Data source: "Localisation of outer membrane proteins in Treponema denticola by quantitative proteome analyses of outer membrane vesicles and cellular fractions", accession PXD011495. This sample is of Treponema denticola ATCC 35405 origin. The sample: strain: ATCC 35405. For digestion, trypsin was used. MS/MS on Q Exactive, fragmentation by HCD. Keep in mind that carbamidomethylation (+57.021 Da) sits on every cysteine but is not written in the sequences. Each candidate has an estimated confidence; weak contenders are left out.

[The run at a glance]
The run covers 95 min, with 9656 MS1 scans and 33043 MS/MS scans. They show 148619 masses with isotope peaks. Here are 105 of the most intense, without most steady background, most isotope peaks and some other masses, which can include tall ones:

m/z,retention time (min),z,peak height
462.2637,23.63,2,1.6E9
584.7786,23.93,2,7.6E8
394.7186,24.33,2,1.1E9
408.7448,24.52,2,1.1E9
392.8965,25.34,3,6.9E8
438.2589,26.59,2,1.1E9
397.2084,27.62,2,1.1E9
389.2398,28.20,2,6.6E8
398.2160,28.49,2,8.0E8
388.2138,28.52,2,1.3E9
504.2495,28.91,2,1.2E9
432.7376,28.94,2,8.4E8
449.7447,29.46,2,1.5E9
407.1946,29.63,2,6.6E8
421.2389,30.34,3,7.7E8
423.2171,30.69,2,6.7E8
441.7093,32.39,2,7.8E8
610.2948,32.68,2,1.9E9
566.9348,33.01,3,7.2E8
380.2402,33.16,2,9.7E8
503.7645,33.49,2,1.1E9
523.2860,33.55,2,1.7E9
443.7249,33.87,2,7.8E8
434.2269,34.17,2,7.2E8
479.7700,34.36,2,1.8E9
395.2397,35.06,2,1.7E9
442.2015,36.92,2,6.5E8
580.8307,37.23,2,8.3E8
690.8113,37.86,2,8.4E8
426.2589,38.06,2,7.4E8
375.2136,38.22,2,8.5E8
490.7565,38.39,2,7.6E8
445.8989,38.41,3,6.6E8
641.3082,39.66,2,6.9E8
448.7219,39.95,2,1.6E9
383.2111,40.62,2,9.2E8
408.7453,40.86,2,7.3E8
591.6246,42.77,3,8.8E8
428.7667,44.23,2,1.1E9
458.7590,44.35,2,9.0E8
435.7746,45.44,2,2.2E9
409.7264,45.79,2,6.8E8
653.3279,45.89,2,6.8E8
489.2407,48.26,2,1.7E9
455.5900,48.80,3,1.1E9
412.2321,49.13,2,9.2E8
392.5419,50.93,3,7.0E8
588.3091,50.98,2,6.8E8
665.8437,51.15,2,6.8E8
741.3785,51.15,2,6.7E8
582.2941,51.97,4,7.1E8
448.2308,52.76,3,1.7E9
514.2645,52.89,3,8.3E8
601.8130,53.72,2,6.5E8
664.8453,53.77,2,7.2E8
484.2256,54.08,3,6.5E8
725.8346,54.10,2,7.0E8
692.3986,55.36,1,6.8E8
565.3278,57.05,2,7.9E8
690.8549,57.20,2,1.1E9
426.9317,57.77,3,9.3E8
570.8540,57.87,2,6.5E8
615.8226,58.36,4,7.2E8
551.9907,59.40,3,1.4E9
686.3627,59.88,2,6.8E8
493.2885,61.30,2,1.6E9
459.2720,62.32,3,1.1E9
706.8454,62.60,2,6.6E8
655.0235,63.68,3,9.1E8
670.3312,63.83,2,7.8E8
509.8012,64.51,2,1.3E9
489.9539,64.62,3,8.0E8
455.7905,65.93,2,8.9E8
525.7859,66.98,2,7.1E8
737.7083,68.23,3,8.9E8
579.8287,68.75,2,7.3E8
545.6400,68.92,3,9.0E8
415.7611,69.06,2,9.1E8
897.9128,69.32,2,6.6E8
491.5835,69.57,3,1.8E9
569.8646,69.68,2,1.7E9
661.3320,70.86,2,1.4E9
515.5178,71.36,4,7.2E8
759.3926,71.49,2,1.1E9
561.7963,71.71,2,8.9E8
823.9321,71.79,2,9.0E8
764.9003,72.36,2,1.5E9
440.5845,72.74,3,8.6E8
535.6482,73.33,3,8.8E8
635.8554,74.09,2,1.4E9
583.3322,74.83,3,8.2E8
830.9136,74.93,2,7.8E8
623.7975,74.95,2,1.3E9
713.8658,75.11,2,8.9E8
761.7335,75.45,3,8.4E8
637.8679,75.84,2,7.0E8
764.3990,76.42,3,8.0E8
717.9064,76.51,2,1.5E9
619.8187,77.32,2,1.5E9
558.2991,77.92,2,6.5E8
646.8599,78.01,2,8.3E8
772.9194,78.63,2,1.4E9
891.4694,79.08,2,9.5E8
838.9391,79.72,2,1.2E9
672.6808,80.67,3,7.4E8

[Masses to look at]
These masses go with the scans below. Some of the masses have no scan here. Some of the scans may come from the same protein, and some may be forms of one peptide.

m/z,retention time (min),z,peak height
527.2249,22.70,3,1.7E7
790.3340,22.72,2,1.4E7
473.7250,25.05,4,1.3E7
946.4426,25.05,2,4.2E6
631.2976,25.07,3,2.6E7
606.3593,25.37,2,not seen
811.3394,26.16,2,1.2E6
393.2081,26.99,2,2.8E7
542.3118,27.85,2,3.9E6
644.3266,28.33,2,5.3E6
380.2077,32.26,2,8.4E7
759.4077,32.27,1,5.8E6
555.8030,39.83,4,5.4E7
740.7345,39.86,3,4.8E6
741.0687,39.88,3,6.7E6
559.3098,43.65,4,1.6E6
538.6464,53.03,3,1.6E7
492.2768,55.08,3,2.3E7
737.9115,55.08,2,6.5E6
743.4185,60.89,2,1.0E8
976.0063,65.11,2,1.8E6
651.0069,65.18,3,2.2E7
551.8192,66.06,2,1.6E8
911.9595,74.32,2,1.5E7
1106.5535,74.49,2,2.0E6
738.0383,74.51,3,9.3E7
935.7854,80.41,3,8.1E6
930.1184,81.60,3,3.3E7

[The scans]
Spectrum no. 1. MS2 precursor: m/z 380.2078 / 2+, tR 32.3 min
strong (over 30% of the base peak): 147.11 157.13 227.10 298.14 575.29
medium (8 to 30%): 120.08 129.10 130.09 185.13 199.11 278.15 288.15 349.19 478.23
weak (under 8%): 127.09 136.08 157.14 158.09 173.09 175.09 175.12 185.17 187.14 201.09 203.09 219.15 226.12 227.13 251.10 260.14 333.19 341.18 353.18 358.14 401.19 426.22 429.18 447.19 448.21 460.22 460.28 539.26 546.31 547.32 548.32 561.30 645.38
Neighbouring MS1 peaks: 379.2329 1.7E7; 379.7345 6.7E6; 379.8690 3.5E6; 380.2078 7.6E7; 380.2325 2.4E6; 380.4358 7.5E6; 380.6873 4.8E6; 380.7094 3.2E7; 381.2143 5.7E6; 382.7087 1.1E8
Top candidate: ALPEAMK
Confidence: probable, 85%
Other possibilities: anything else - outside chance, 15%
Fragment ions:
147.11	y1
278.15	y2
349.19	y3
478.23	y4
575.29	y5
288.15	y5^2
185.13	b2
129.10	y1-18
130.09	y1-17
260.14	y2-18
460.22	y4-18
157.13	a2
173.09	int(EA-28)
175.09	int(AM-28)
199.11	int(PE-28)
201.09	int(EA)
203.09	int(AM)
227.10	int(PE)
298.14	int(PEA)
429.18	int(PEAM)

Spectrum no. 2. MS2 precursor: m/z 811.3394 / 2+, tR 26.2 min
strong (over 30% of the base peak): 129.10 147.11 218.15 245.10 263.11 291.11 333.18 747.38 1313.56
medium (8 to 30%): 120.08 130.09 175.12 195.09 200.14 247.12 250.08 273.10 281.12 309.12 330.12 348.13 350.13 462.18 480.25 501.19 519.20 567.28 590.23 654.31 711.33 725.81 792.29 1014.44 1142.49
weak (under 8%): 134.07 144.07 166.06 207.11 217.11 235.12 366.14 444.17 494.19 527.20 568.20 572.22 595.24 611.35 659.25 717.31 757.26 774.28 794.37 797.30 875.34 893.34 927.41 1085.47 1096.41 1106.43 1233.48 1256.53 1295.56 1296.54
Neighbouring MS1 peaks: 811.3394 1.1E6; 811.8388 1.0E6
Top candidate: [Acetyl]-EHGNGASDTGSSFDAK
Confidence: probable, 85%
Other possibilities: anything else - outside chance, 15%
Fragment ions:
147.11	y1
218.15	y2
333.18	y3
480.25	y4
567.28	y5
654.31	y6
711.33	y7
927.41	y9
1014.44	y10
1085.47	y11
1142.49	y12
1256.53	y13
1313.56	y14
725.81	y15^2
309.12	b2
366.14	b3
129.10	y1-18
130.09	y1-17
200.14	y2-18
794.37	y8-18
1295.56	y14-18
1296.54	y14-17
717.31	y15-17^2
291.11	b2-18
348.13	b3-18
462.18	b4-18
519.20	b5-18
590.23	b6-18
792.29	b8-18
893.34	b9-18
144.07	a1
281.12	a2
195.09	int(HG)
350.13	int(SFD)
120.08	imm. F

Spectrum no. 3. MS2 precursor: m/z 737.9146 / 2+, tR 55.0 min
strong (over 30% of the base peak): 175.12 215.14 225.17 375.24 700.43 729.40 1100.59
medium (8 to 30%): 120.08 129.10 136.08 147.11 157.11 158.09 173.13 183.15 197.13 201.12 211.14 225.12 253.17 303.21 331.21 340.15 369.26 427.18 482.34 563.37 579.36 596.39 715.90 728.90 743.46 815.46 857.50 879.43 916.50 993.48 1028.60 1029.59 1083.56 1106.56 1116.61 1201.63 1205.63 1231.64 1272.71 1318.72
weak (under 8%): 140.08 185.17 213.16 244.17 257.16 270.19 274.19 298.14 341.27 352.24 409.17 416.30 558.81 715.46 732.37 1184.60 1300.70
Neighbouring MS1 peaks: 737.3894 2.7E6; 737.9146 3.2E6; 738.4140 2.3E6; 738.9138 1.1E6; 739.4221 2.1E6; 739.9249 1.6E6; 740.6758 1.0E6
Top candidate: RIVLNFNQDTVR
Confidence: secure, 99%
Fragment ions:
175.12	y1
274.19	y2
375.24	y3
732.37	y6
879.43	y7
993.48	y8
1106.56	y9
1205.63	y10
1318.72	y11
270.19	b2
369.26	b3
482.34	b4
596.39	b5
743.46	b6
857.50	b7
1100.59	b9
1201.63	b10
1300.70	b11
157.11	y1-18
158.09	y1-17
257.16	y2-17
253.17	b2-17
352.24	b3-17
579.36	b5-17
1083.56	b9-17
1184.60	b10-17
341.27	a3
715.46	a6
1272.71	a11
728.90	precursor-18^2
729.40	precursor-17^2
173.13	int(TV-28)
185.17	int(IV-28)
201.12	int(TV)
213.16	int(IV)
120.08	imm. F

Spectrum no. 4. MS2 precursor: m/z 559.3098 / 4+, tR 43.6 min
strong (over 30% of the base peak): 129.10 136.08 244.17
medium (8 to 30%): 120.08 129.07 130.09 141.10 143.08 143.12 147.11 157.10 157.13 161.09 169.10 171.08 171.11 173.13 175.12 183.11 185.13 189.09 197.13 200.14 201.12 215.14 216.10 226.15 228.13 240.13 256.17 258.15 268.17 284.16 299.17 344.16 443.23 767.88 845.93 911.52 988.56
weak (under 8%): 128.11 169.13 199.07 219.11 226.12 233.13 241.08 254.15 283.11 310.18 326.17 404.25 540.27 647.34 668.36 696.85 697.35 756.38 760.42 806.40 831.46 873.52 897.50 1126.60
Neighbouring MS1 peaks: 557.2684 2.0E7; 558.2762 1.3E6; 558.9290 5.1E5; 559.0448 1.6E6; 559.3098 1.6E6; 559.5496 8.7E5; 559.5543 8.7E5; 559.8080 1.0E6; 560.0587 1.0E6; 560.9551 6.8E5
Top candidate: SQQVQEPAVVEKPVE[Methyl]EAKPK
Confidence: outside chance, 15%
Other possibilities: SQQVQEPAVVEKPVEE[Methyl]AKPK - outside chance, 15%; anything else - favoured, 70%
Too few site-determining ions to place the modification firmly.
Fragment ions for the leading candidate:
147.11	y1
244.17	y2
911.52	y8
216.10	b2
344.16	b3
443.23	b4
129.10	y1-18
130.09	y1-17
226.15	y2-18
199.07	b2-17

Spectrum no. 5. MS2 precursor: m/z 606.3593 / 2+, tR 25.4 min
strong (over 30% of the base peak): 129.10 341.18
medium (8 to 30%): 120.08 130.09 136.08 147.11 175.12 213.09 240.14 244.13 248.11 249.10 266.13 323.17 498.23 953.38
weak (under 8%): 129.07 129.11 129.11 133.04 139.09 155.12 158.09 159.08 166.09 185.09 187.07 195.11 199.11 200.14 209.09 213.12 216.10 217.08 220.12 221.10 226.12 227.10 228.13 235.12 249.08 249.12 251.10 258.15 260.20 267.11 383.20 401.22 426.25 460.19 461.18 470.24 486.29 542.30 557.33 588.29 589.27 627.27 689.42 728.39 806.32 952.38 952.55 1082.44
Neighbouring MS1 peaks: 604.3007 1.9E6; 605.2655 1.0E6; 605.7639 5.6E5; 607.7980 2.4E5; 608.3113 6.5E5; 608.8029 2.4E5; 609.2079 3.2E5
Top candidate: KKNLGNAPEIK
Confidence: probable, 90%
Fragment ions:
147.11	y1
260.20	y2
486.29	y4
557.33	y5
728.39	y7
542.30	y10^2
129.10	y1-18
130.09	y1-17

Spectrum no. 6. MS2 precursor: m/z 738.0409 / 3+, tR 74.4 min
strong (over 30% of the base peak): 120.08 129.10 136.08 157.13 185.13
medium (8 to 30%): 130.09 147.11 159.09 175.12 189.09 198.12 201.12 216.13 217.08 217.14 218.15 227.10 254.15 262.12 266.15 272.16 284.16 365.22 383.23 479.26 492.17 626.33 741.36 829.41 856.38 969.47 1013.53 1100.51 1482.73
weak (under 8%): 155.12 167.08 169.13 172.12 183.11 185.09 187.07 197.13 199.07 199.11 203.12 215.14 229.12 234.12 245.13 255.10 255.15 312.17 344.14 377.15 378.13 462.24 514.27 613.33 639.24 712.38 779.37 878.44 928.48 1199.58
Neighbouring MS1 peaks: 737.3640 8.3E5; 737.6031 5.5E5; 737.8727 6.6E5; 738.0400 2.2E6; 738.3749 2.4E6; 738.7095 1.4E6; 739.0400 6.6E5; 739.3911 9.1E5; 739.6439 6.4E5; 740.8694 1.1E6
Top candidate: ALSEGGSKPSVVMIDDFNFAK
Confidence: secure, 99%
Fragment ions:
147.11	y1
218.15	y2
365.22	y3
183.11	y3^2
479.26	y4
626.33	y5
741.36	y6
856.38	y7
969.47	y8
1100.51	y9
1199.58	y10
1482.73	y13
185.13	b2
272.16	b3
1013.53	b11
129.10	y1-18
130.09	y1-17
201.12	y2-17
462.24	y4-17
254.15	b3-18
157.13	a2
167.08	int(PS-18)
185.09	int(PS)
187.07	int(EG)
189.09	int(SE-28)
198.12	int(SK-18)
199.07	int(SE-18)
216.13	int(SK)
217.08	int(SE)
217.14	int(MI-28)
229.12	int(ID)
234.12	int(FN-28)
245.13	int(MI)
262.12	int(FN)
266.15	int(PSV-18)
284.16	int(PSV)
344.14	int(IDD)
377.15	int(DFN)
378.13	int(DDF)
383.23	int(PSVV)
492.17	int(DDFN)
514.27	int(PSVVM)
120.08	imm. F

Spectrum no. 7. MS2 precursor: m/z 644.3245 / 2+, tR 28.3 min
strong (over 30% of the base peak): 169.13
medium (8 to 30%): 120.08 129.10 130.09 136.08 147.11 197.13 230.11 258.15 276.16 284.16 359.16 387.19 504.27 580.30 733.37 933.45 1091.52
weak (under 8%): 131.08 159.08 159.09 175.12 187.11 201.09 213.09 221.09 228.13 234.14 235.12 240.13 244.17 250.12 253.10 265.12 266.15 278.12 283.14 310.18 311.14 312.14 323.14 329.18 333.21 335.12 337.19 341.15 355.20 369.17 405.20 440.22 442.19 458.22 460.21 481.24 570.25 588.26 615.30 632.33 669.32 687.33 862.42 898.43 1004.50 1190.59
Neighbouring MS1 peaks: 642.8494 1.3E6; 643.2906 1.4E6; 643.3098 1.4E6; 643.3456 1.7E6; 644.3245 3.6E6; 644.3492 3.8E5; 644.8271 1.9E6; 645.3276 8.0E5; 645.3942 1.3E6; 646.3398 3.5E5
Top candidate: PVSAAETQVEEK
Confidence: secure, 99%
Fragment ions:
147.11	y1
276.16	y2
405.20	y3
504.27	y4
632.33	y5
733.37	y6
862.42	y7
933.45	y8
1004.50	y9
1091.52	y10
1190.59	y11
197.13	b2
284.16	b3
355.20	b4
129.10	y1-18
130.09	y1-17
258.15	y2-18
387.19	y3-18
615.30	y5-17
458.22	y8-18^2
266.15	b3-18
337.19	b4-18
169.13	a2
131.08	int(SA-28)
159.08	int(SA)
187.11	int(VS)
201.09	int(AE)
228.13	int(QV)
230.11	int(TQ)
329.18	int(TQV)
341.15	int(ETQ-18)
359.16	int(ETQ)

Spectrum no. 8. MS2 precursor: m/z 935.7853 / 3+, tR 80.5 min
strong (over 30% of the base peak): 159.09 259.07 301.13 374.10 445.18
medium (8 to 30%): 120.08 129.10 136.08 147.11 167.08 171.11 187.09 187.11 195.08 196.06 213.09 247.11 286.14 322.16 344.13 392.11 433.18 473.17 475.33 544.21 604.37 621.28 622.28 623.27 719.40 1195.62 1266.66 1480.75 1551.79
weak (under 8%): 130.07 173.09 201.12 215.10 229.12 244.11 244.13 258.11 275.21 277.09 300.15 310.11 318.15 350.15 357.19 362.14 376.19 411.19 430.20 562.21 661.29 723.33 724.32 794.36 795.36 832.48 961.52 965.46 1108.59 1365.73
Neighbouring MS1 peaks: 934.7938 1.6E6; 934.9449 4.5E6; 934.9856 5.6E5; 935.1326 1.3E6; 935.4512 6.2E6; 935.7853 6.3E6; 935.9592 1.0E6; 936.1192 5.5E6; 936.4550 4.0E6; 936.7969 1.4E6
Top candidate: EM[Oxidation]DVAVWYTAAADVASFEIDESLKK selected as M+1
Confidence: secure, 99%
Fragment ions:
147.11	y1
275.21	y2
475.33	y4
604.37	y5
719.40	y6
832.48	y7
961.52	y8
1108.59	y9
1195.62	y10
1266.66	y11
1365.73	y12
1480.75	y13
1551.79	y14
277.09	b2
392.11	b3
562.21	b5
661.29	b6
129.10	y1-18
213.09	b2-64
259.07	b2-18
374.10	b3-18
473.17	b4-18
544.21	b5-18
171.11	int(VA)
173.09	int(TA)
187.11	int(DV-28)
201.12	int(SL)
215.10	int(DV)
229.12	int(ID)
244.13	int(TAA)
258.11	int(AAD)
286.14	int(DVA)
322.16	int(WY-28)
350.15	int(WY)
362.14	int(M[Oxidation]DV)
120.08	imm. F
136.08	imm. Y
159.09	imm. W

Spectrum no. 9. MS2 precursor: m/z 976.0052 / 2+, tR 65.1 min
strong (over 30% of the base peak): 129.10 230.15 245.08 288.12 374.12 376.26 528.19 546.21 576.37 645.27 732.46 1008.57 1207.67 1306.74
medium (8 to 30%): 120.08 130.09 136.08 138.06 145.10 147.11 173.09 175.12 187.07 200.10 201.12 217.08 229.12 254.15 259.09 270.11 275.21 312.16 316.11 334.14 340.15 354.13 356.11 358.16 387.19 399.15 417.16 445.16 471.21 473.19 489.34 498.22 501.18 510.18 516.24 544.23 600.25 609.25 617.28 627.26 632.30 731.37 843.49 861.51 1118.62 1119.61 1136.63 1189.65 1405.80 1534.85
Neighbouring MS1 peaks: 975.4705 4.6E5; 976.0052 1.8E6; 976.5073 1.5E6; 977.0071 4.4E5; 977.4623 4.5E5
Top candidate: TADEEVVAQFEGVSITKK
Confidence: secure, 99%
Fragment ions:
147.11	y1
275.21	y2
376.26	y3
489.34	y4
576.37	y5
732.46	y7
861.51	y8
1008.57	y9
1136.63	y10
1207.67	y11
1306.74	y12
1405.80	y13
1534.85	y14
173.09	b2
288.12	b3
417.16	b4
546.21	b5
645.27	b6
129.10	y1-18
130.09	y1-17
843.49	y8-18
1118.62	y10-18
1119.61	y10-17
1189.65	y11-18
270.11	b3-18
399.15	b4-18
528.19	b5-18
627.26	b6-18
145.10	a2
617.28	a6
187.07	int(AD)
200.10	int(AQ)
201.12	int(SI)
217.08	int(DE-28)
229.12	int(EV)
230.15	int(TK)
245.08	int(DE)
259.09	int(EE)
316.11	int(ADE)
334.14	int(FEG)
340.15	int(EEV-18)
356.11	int(DEE-18)
358.16	int(EEV)
374.12	int(DEE)
445.16	int(ADEE)
473.19	int(DEEV)
120.08	imm. F

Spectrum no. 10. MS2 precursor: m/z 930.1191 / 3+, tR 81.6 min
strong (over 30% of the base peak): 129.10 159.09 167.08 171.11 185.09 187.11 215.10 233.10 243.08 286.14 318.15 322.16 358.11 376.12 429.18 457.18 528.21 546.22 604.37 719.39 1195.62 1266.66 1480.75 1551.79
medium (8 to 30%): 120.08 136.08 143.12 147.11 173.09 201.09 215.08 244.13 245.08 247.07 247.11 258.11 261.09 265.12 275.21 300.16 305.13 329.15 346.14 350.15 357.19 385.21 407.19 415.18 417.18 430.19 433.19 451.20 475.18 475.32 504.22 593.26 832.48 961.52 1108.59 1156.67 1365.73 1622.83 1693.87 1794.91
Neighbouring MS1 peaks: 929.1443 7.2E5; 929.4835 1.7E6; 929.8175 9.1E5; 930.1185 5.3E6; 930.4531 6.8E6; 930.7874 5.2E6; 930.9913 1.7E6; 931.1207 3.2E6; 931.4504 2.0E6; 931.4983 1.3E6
Top candidate: EMDVAVWYTAAADVASFEIDESLKK
Confidence: secure, 99%
Fragment ions:
147.11	y1
275.21	y2
475.32	y4
604.37	y5
719.39	y6
832.48	y7
961.52	y8
1108.59	y9
1195.62	y10
1266.66	y11
1365.73	y12
1480.75	y13
1551.79	y14
1622.83	y15
1693.87	y16
1794.91	y17
261.09	b2
376.12	b3
475.18	b4
546.22	b5
129.10	y1-18
243.08	b2-18
358.11	b3-18
457.18	b4-18
528.21	b5-18
233.10	a2
143.12	int(VA-28)
171.11	int(VA)
173.09	int(TA)
187.11	int(DV-28)
215.10	int(DV)
244.13	int(TAA)
245.08	int(DE)
247.07	int(MD)
247.11	int(YT-18)
258.11	int(AAD)
265.12	int(YT)
286.14	int(DVA)
322.16	int(WY-28)
329.15	int(AAAD)
346.14	int(MDV)
350.15	int(WY)
407.19	int(YTAA)
433.19	int(WYT-18)
451.20	int(WYT)
120.08	imm. F
136.08	imm. Y
159.09	imm. W

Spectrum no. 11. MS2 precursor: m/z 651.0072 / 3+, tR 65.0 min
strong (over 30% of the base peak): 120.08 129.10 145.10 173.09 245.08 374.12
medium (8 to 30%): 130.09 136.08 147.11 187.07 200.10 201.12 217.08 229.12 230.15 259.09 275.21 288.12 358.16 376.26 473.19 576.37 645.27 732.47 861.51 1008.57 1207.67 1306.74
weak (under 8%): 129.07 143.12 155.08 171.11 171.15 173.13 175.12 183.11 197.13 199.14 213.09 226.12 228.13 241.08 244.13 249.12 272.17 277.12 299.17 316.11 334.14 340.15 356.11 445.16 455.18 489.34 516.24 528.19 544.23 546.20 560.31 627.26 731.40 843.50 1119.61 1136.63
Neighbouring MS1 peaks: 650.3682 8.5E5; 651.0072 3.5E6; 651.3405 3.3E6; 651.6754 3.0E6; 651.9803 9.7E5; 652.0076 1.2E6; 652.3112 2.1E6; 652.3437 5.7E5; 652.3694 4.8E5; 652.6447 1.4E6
Same neutral mass as scan 9, in a different charge state and at about the same time. The peaks in common include scan 9's y4, y5, y7, y8, y9, y10, y11 and y12.
Top candidate: TADEEVVAQFEGVSITKK
Confidence: secure, 99%
Fragment ions:
147.11	y1
275.21	y2
376.26	y3
489.34	y4
576.37	y5
732.47	y7
861.51	y8
1008.57	y9
1136.63	y10
1207.67	y11
1306.74	y12
173.09	b2
288.12	b3
546.20	b5
645.27	b6
129.10	y1-18
130.09	y1-17
843.50	y8-18
1119.61	y10-17
560.31	y10-17^2
155.08	b2-18
528.19	b5-18
627.26	b6-18
145.10	a2
143.12	int(VA-28)
171.11	int(VA)
171.15	int(VV-28)
173.13	int(SI-28)
183.11	int(SI-18)
187.07	int(AD)
199.14	int(VV)
200.10	int(AQ)
201.12	int(SI)
217.08	int(DE-28)
226.12	int(GVS-18)
229.12	int(EV)
230.15	int(TK)
241.08	int(EE-18)
244.13	int(GVS)
245.08	int(DE)
249.12	int(FE-28)
259.09	int(EE)
277.12	int(FE)
299.17	int(VAQ)
316.11	int(ADE)
334.14	int(FEG)
340.15	int(EEV-18)
356.11	int(DEE-18)
358.16	int(EEV)
374.12	int(DEE)
473.19	int(DEEV)
120.08	imm. F

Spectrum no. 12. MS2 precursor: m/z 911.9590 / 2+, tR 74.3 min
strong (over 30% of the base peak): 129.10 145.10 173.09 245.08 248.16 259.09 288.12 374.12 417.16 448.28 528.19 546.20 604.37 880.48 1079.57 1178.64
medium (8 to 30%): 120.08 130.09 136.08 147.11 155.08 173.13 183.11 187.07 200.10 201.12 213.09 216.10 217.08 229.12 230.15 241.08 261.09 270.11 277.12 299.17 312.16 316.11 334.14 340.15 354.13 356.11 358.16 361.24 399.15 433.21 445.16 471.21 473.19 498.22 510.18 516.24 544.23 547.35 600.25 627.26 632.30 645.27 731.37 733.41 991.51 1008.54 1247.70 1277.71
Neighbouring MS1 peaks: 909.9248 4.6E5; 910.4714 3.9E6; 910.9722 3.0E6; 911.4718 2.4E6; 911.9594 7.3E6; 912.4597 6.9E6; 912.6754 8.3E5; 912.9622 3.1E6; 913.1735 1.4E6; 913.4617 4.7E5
Relative to scan 9, the neutral mass is about 128.09 Da lighter. Shared peaks include that scan's b2, b3, b4, b5, b6 and y1. Shifted by that mass: that scan's y3 to 248.16 (y2 here), y4 to 361.24 (y3 here), y5 to 448.28 (y4 here), y7 to 604.37 (y6 here), y8 to 733.41 (y7 here).
Top candidate: TADEEVVAQFEGVSITK
Confidence: secure, 99%
Fragment ions:
147.11	y1
248.16	y2
361.24	y3
448.28	y4
547.35	y5
604.37	y6
733.41	y7
880.48	y8
1008.54	y9
1079.57	y10
1178.64	y11
1277.71	y12
173.09	b2
288.12	b3
417.16	b4
546.20	b5
645.27	b6
129.10	y1-18
130.09	y1-17
230.15	y2-18
991.51	y9-17
155.08	b2-18
270.11	b3-18
399.15	b4-18
528.19	b5-18
627.26	b6-18
145.10	a2
173.13	int(SI-28)
183.11	int(SI-18)
187.07	int(AD)
200.10	int(AQ)
201.12	int(SI)
217.08	int(DE-28)
229.12	int(EV)
241.08	int(EE-18)
245.08	int(DE)
259.09	int(EE)
277.12	int(FE)
299.17	int(VAQ)
316.11	int(ADE)
334.14	int(FEG)
340.15	int(EEV-18)
356.11	int(DEE-18)
358.16	int(EEV)
374.12	int(DEE)
433.21	int(FEGV)
445.16	int(ADEE)
473.19	int(DEEV)
120.08	imm. F

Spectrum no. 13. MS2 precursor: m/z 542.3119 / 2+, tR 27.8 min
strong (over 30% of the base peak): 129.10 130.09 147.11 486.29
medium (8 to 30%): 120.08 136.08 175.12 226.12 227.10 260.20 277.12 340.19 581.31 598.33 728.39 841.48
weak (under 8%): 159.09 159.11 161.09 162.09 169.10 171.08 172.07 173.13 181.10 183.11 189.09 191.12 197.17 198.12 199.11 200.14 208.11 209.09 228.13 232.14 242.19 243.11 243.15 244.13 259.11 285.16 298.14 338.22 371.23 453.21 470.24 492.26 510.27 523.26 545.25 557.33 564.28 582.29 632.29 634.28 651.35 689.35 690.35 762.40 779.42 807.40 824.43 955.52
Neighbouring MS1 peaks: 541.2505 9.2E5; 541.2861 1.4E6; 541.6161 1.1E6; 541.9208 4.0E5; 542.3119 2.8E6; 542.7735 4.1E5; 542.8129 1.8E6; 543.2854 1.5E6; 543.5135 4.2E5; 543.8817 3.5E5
Against scan 5, the neutral mass is about 128.09 Da lighter. The peaks in common include that scan's y1, y2, y4, y5 and y7.
Top candidate: KNLGNAPEIK
Confidence: secure, 99%
Fragment ions:
147.11	y1
260.20	y2
486.29	y4
557.33	y5
728.39	y7
841.48	y8
955.52	y9
243.15	b2
598.33	b6
824.43	b8
129.10	y1-18
130.09	y1-17
242.19	y2-18
371.23	y3-18
226.12	b2-17
338.22	b3-18
510.27	b5-17
581.31	b6-17
807.40	b8-17
243.11	int(GNA)
285.16	int(NLG)
298.14	int(APE)
340.19	int(PEI)

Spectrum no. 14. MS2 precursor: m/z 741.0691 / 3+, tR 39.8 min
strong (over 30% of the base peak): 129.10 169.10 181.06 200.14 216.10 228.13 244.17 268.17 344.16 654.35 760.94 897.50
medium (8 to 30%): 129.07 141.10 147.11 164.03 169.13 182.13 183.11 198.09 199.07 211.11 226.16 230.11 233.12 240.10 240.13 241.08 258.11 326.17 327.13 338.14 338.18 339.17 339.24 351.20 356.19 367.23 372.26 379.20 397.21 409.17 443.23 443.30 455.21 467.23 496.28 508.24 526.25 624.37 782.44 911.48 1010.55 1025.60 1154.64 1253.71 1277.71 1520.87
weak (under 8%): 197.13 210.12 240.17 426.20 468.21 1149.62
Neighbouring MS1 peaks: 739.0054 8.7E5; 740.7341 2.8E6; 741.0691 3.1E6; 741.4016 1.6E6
Top candidate: SQQVQEPAVVEKPVEEAKPK selected as M+1
Confidence: secure, 99%
Fragment ions:
147.11	y1
244.17	y2
372.26	y3
443.30	y4
897.50	y8
1025.60	y9
1154.64	y10
1253.71	y11
1520.87	y14
760.94	y14^2
216.10	b2
344.16	b3
443.23	b4
129.10	y1-18
226.16	y2-18
782.44	y7-18
198.09	b2-18
199.07	b2-17
327.13	b3-17
426.20	b4-17
268.17	int(PAV)
356.19	int(QQV)
367.23	int(PAVV)
397.21	int(EPAV)
455.21	int(PVEE)
496.28	int(PAVVE)
526.25	int(PVEEA)
624.37	int(PAVVEK)
654.35	int(PVEEAK)

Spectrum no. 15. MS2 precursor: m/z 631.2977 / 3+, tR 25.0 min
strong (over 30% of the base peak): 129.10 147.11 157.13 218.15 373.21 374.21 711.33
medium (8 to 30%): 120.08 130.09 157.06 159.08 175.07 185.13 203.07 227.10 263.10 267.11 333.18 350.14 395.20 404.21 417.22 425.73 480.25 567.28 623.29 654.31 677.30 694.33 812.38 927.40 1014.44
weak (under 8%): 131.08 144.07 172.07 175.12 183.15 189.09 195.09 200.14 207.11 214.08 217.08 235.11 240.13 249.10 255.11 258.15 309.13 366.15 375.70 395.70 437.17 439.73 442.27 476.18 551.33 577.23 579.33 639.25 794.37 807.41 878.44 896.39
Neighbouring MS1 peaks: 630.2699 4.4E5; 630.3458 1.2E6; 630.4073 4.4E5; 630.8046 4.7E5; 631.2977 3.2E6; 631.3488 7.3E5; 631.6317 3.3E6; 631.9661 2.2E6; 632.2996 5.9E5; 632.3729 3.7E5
Compared with scan 2, this peptide measures about 270.21 Da heavier. Recurring here: scan 2's y2, y3, y4, y5, y6, y7, y9 and y10. Moved by the same mass: scan 2's b2 to 579.33 (b5 here).
Top candidate: ALKEHGNGASDTGSSFDAK
Confidence: secure, 99%
Fragment ions:
147.11	y1
218.15	y2
333.18	y3
480.25	y4
567.28	y5
654.31	y6
711.33	y7
812.38	y8
927.40	y9
1014.44	y10
185.13	b2
442.27	b4
579.33	b5
375.70	b7^2
807.41	b8
404.21	b8^2
439.73	b9^2
129.10	y1-18
130.09	y1-17
200.14	y2-18
794.37	y8-18
395.20	b8-18^2
395.70	b8-17^2
157.13	a2
551.33	a5
131.08	int(AS-28)
157.06	int(SS-18)
159.08	int(AS)
172.07	int(GN)
175.07	int(SS)
189.09	int(DT-28)
195.09	int(HG)
203.07	int(SD)
207.11	int(SF-28)
217.08	int(DT)
235.11	int(SF)
240.13	int(KE-18)
249.10	int(EH-18)
258.15	int(KE)
263.10	int(FD)
267.11	int(EH)
309.13	int(HGN)
350.14	int(SFD)
366.15	int(HGNG)
437.17	int(SSFD)
120.08	imm. F

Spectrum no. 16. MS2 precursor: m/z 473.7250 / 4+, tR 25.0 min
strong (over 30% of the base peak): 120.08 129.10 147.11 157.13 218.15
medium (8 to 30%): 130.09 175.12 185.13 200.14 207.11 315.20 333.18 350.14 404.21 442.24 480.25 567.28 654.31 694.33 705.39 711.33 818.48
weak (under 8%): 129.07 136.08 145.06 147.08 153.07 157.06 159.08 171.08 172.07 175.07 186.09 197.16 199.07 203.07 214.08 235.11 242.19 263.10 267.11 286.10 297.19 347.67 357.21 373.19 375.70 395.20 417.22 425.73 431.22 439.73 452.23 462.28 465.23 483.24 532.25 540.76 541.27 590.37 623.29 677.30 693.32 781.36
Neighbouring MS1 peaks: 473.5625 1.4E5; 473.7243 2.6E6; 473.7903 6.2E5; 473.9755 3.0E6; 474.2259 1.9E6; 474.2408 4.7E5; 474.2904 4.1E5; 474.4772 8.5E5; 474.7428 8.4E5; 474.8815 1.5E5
Same neutral mass as scan 15, at another charge and at about the same time. Recurring here: that scan's b9^2, y1, y2, y3, y4, y5, y6 and y7.
Top candidate: ALKEHGNGASDTGSSFDAK
Confidence: secure, 99%
Fragment ions:
147.11	y1
218.15	y2
333.18	y3
480.25	y4
567.28	y5
654.31	y6
711.33	y7
185.13	b2
375.70	b7^2
404.21	b8^2
439.73	b9^2
483.24	b10^2
540.76	b11^2
129.10	y1-18
130.09	y1-17
200.14	y2-18
693.32	y7-18
395.20	b8-18^2
431.22	b9-17^2
157.13	a2
129.07	int(GA)
145.06	int(GS)
147.08	int(SS-28)
157.06	int(SS-18)
159.08	int(AS)
172.07	int(GN)
175.07	int(SS)
203.07	int(SD)
207.11	int(SF-28)
235.11	int(SF)
242.19	int(LK)
263.10	int(FD)
267.11	int(EH)
350.14	int(SFD)
452.23	int(KEHG)
120.08	imm. F

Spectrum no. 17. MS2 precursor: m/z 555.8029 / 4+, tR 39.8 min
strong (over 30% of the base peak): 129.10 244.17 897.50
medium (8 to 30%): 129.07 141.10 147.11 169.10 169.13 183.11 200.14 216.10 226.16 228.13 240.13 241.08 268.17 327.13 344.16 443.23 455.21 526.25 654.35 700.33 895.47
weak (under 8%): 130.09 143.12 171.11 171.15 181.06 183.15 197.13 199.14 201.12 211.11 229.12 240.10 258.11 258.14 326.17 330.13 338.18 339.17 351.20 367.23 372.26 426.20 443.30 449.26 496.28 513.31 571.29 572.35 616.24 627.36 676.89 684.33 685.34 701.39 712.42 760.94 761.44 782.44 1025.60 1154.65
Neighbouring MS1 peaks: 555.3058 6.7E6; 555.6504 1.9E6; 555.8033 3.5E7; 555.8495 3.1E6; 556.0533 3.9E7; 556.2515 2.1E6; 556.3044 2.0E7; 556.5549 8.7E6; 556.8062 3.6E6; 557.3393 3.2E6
Top candidate: SQQVQEPAVVEKPVEEAKPK
Confidence: secure, 99%
Fragment ions:
147.11	y1
244.17	y2
372.26	y3
443.30	y4
897.50	y8
449.26	y8^2
1025.60	y9
513.31	y9^2
1154.65	y10
627.36	y11^2
676.89	y12^2
712.42	y13^2
760.94	y14^2
216.10	b2
344.16	b3
443.23	b4
571.29	b5
700.33	b6
129.10	y1-18
130.09	y1-17
226.16	y2-18
782.44	y7-18
327.13	b3-17
426.20	b4-17
268.17	int(PAV)
326.17	int(PVE)
330.13	int(EEA)
367.23	int(PAVV)
455.21	int(PVEE)
496.28	int(PAVVE)
526.25	int(PVEEA)
654.35	int(PVEEAK)
761.44	y14^2 M+1

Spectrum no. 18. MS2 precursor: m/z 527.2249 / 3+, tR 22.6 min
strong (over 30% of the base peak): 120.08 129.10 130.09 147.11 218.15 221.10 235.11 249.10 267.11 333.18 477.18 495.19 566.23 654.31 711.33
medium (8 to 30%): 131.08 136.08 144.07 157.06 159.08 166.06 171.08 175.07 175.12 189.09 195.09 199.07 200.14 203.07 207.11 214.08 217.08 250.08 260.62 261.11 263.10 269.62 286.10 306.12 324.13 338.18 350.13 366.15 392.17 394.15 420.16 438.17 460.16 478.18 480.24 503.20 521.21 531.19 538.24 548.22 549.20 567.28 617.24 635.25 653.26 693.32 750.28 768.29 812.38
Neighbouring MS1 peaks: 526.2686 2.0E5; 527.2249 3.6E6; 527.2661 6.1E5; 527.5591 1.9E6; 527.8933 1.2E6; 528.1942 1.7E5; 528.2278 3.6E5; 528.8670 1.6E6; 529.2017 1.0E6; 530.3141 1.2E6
Compared with scan 2, this peptide measures about 42.01 Da lighter. Recurring here: scan 2's y1, y2, y3, y4, y6 and y7. Shifted by that mass: scan 2's b2 to 267.11, b3 to 324.13.
Top candidate: EHGNGASDTGSSFDAK
Confidence: secure, 99%
Fragment ions:
147.11	y1
218.15	y2
333.18	y3
480.24	y4
654.31	y6
711.33	y7
812.38	y8
267.11	b2
324.13	b3
438.17	b4
495.19	b5
566.23	b6
653.26	b7
768.29	b8
129.10	y1-18
130.09	y1-17
200.14	y2-18
693.32	y7-18
249.10	b2-18
306.12	b3-18
420.16	b4-18
477.18	b5-18
548.22	b6-18
549.20	b6-17
635.25	b7-18
750.28	b8-18
538.24	a6
131.08	int(AS-28)
157.06	int(SS-18)
159.08	int(AS)
175.07	int(SS)
189.09	int(DT-28)
195.09	int(HG)
199.07	int(DT-18)
203.07	int(SD)
207.11	int(SF-28)
217.08	int(DT)
235.11	int(SF)
263.10	int(FD)
350.13	int(SFD)
366.15	int(HGNG)
120.08	imm. F

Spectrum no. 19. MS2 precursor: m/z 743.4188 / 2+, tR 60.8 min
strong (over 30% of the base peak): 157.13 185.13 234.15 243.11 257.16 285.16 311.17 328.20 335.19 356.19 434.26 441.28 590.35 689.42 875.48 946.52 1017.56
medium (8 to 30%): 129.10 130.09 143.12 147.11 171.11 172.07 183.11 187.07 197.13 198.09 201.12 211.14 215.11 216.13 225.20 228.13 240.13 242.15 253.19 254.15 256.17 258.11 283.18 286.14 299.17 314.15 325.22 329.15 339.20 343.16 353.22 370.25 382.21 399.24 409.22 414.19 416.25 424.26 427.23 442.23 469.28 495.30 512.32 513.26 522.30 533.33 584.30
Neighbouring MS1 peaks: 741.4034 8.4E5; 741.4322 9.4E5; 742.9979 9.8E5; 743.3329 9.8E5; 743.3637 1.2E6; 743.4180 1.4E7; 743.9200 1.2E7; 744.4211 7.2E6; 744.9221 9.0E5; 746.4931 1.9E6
Top candidate: ALGGGLAAGEVGVVTSK
Confidence: secure, 99%
Fragment ions:
147.11	y1
234.15	y2
335.19	y3
434.26	y4
533.33	y5
590.35	y6
689.42	y7
875.48	y9
946.52	y10
1017.56	y11
185.13	b2
242.15	b3
299.17	b4
356.19	b5
469.28	b6
129.10	y1-18
130.09	y1-17
216.13	y2-18
416.25	y4-18
522.30	b7-18
157.13	a2
328.20	a5
441.28	a6
143.12	int(LG-28)
171.11	int(LG)
172.07	int(GGG)
183.11	int(VT-18)
187.07	int(GE)
201.12	int(VT)
228.13	int(LGG)
256.17	int(LAA)
258.11	int(AGE)
285.16	int(LGGG)
286.14	int(GEV)
329.15	int(AAGE)
343.16	int(GEVG)

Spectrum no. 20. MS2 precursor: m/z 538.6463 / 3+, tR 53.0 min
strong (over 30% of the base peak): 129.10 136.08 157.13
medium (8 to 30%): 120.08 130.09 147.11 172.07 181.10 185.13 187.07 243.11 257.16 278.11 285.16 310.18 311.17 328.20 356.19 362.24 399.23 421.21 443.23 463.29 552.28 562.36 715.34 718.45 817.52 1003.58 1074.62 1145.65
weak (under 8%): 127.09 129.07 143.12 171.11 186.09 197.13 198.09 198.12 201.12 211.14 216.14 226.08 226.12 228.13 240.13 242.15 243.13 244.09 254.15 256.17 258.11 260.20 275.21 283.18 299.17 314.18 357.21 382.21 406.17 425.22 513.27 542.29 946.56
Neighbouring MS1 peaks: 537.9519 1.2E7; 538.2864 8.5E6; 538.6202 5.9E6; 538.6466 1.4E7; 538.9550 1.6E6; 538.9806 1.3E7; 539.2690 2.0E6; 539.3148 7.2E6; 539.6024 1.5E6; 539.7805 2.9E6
Relative to scan 19, the neutral mass is about 128.09 Da heavier. The peaks in common include scan 19's b2, b3, b4, b5 and y1. Moved by the same mass: scan 19's y2 to 362.24 (y3 here), y3 to 463.29 (y4 here), y4 to 562.36 (y5 here), y6 to 718.45 (y7 here), y7 to 817.52 (y8 here).
Top candidate: ALGGGLAAGEVGVVTSKK
Confidence: secure, 99%
Fragment ions:
147.11	y1
275.21	y2
362.24	y3
463.29	y4
562.36	y5
718.45	y7
817.52	y8
946.56	y9
1003.58	y10
1074.62	y11
1145.65	y12
185.13	b2
242.15	b3
299.17	b4
356.19	b5
129.10	y1-18
130.09	y1-17
157.13	a2
328.20	a5
129.07	int(AG)
143.12	int(LG-28)
171.11	int(LG)
172.07	int(GGG)
187.07	int(GE)
198.12	int(SK-18)
201.12	int(VT)
216.14	int(SK)
228.13	int(LGG)
256.17	int(LAA)
258.11	int(AGE)
285.16	int(LGGG)
357.21	int(GVVT)

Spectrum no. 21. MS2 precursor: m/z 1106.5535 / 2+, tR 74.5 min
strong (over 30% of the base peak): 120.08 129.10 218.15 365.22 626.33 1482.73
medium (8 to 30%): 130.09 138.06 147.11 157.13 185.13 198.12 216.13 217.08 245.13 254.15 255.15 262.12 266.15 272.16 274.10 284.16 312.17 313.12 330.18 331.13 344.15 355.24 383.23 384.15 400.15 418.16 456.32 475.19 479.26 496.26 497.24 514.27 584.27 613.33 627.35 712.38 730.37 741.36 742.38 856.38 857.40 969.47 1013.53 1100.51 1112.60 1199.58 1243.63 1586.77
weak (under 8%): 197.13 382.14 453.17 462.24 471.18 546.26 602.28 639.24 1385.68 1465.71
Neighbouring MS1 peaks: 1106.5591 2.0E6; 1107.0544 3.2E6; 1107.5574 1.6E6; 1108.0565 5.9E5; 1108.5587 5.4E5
The same neutral mass as scan 6, in a different charge state and at about the same time. The peaks in common include that scan's y4, y5, y6, y7, y8, y9, y10 and y13.
Top candidate: ALSEGGSKPSVVMIDDFNFAK
Confidence: secure, 99%
Fragment ions:
147.11	y1
218.15	y2
365.22	y3
479.26	y4
626.33	y5
741.36	y6
856.38	y7
969.47	y8
1100.51	y9
1199.58	y10
1385.68	y12
1482.73	y13
185.13	b2
272.16	b3
602.28	b7
730.37	b8
1013.53	b11
1112.60	b12
1243.63	b13
1586.77	b16
129.10	y1-18
130.09	y1-17
462.24	y4-17
1465.71	y13-17
254.15	b3-18
497.24	b6-18
584.27	b7-18
157.13	a2
198.12	int(SK-18)
216.13	int(SK)
217.08	int(SE)
245.13	int(MI)
262.12	int(FN)
266.15	int(PSV-18)
274.10	int(SEG)
284.16	int(PSV)
330.18	int(GGSK)
331.13	int(SEGG)
344.15	int(IDD)
383.23	int(PSVV)
475.19	int(MIDD)
514.27	int(PSVVM)
627.35	int(PSVVMI)
120.08	imm. F

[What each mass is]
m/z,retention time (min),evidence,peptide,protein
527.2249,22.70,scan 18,EHGNGASDTGSSFDAK,KaiC-like domain-containing protein (Q73NV2)
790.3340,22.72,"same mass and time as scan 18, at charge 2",EHGNGASDTGSSFDAK,KaiC-like domain-containing protein (Q73NV2)
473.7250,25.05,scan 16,ALKEHGNGASDTGSSFDAK,KaiC-like domain-containing protein (Q73NV2)
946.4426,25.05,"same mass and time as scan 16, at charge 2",ALKEHGNGASDTGSSFDAK,KaiC-like domain-containing protein (Q73NV2)
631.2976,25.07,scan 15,ALKEHGNGASDTGSSFDAK,KaiC-like domain-containing protein (Q73NV2)
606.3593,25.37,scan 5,KKNLGNAPEIK,KaiC-like domain-containing protein (Q73NV2)
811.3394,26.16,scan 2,[Acetyl]-EHGNGASDTGSSFDAK,KaiC-like domain-containing protein (Q73NV2)
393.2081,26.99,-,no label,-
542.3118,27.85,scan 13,KNLGNAPEIK,KaiC-like domain-containing protein (Q73NV2)
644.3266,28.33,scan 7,PVSAAETQVEEK,"Lipoprotein, putative (Q73K72)"
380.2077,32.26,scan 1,ALPEAMK,KaiC-like domain-containing protein (Q73NV2)
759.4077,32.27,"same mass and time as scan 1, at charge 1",ALPEAMK,KaiC-like domain-containing protein (Q73NV2)
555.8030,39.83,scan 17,SQQVQEPAVVEKPVEEAKPK,"Lipoprotein, putative (Q73K72)"
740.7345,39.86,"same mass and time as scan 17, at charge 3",SQQVQEPAVVEKPVEEAKPK,"Lipoprotein, putative (Q73K72)"
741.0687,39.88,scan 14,SQQVQEPAVVEKPVEEAKPK selected as M+1,"Lipoprotein, putative (Q73K72)"
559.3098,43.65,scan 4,SQQVQEPAVVEKPVE[Methyl]EAKPK (only a guess),"Lipoprotein, putative (Q73K72), if the peptide is right"
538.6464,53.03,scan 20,ALGGGLAAGEVGVVTSKK,KaiC-like domain-containing protein (Q73NV2)
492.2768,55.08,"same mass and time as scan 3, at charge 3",RIVLNFNQDTVR,KaiC-like domain-containing protein (Q73NV2)
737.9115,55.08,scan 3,RIVLNFNQDTVR,KaiC-like domain-containing protein (Q73NV2)
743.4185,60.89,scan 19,ALGGGLAAGEVGVVTSK,KaiC-like domain-containing protein (Q73NV2)
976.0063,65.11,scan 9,TADEEVVAQFEGVSITKK,"Lipoprotein, putative (Q73K72)"
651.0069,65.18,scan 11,TADEEVVAQFEGVSITKK,"Lipoprotein, putative (Q73K72)"
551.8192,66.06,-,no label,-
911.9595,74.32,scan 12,TADEEVVAQFEGVSITK,"Lipoprotein, putative (Q73K72)"
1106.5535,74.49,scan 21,ALSEGGSKPSVVMIDDFNFAK,KaiC-like domain-containing protein (Q73NV2)
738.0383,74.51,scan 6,ALSEGGSKPSVVMIDDFNFAK,KaiC-like domain-containing protein (Q73NV2)
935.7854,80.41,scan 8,EM[Oxidation]DVAVWYTAAADVASFEIDESLKK selected as M+1,KaiC-like domain-containing protein (Q73NV2)
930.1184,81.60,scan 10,EMDVAVWYTAAADVASFEIDESLKK,KaiC-like domain-containing protein (Q73NV2)

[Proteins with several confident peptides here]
- Scans 1, 2, 3, 5, 6, 8, 10, 13, 15, 16, 18, 19, 20 and 21: 10 peptides of KaiC-like domain-containing protein (TDE_1050, Q73NV2). These scans cover residues 18-35, 83-93, 100-111, 121-148, 156-180 and 202-220 of its 227 residues.
- Scans 7, 9, 11, 12, 14 and 17: 4 peptides of Lipoprotein, putative (TDE_2350, Q73K72). These scans cover residues 28-59 and 65-82 of its 202 residues. Scan 4 may belong here too.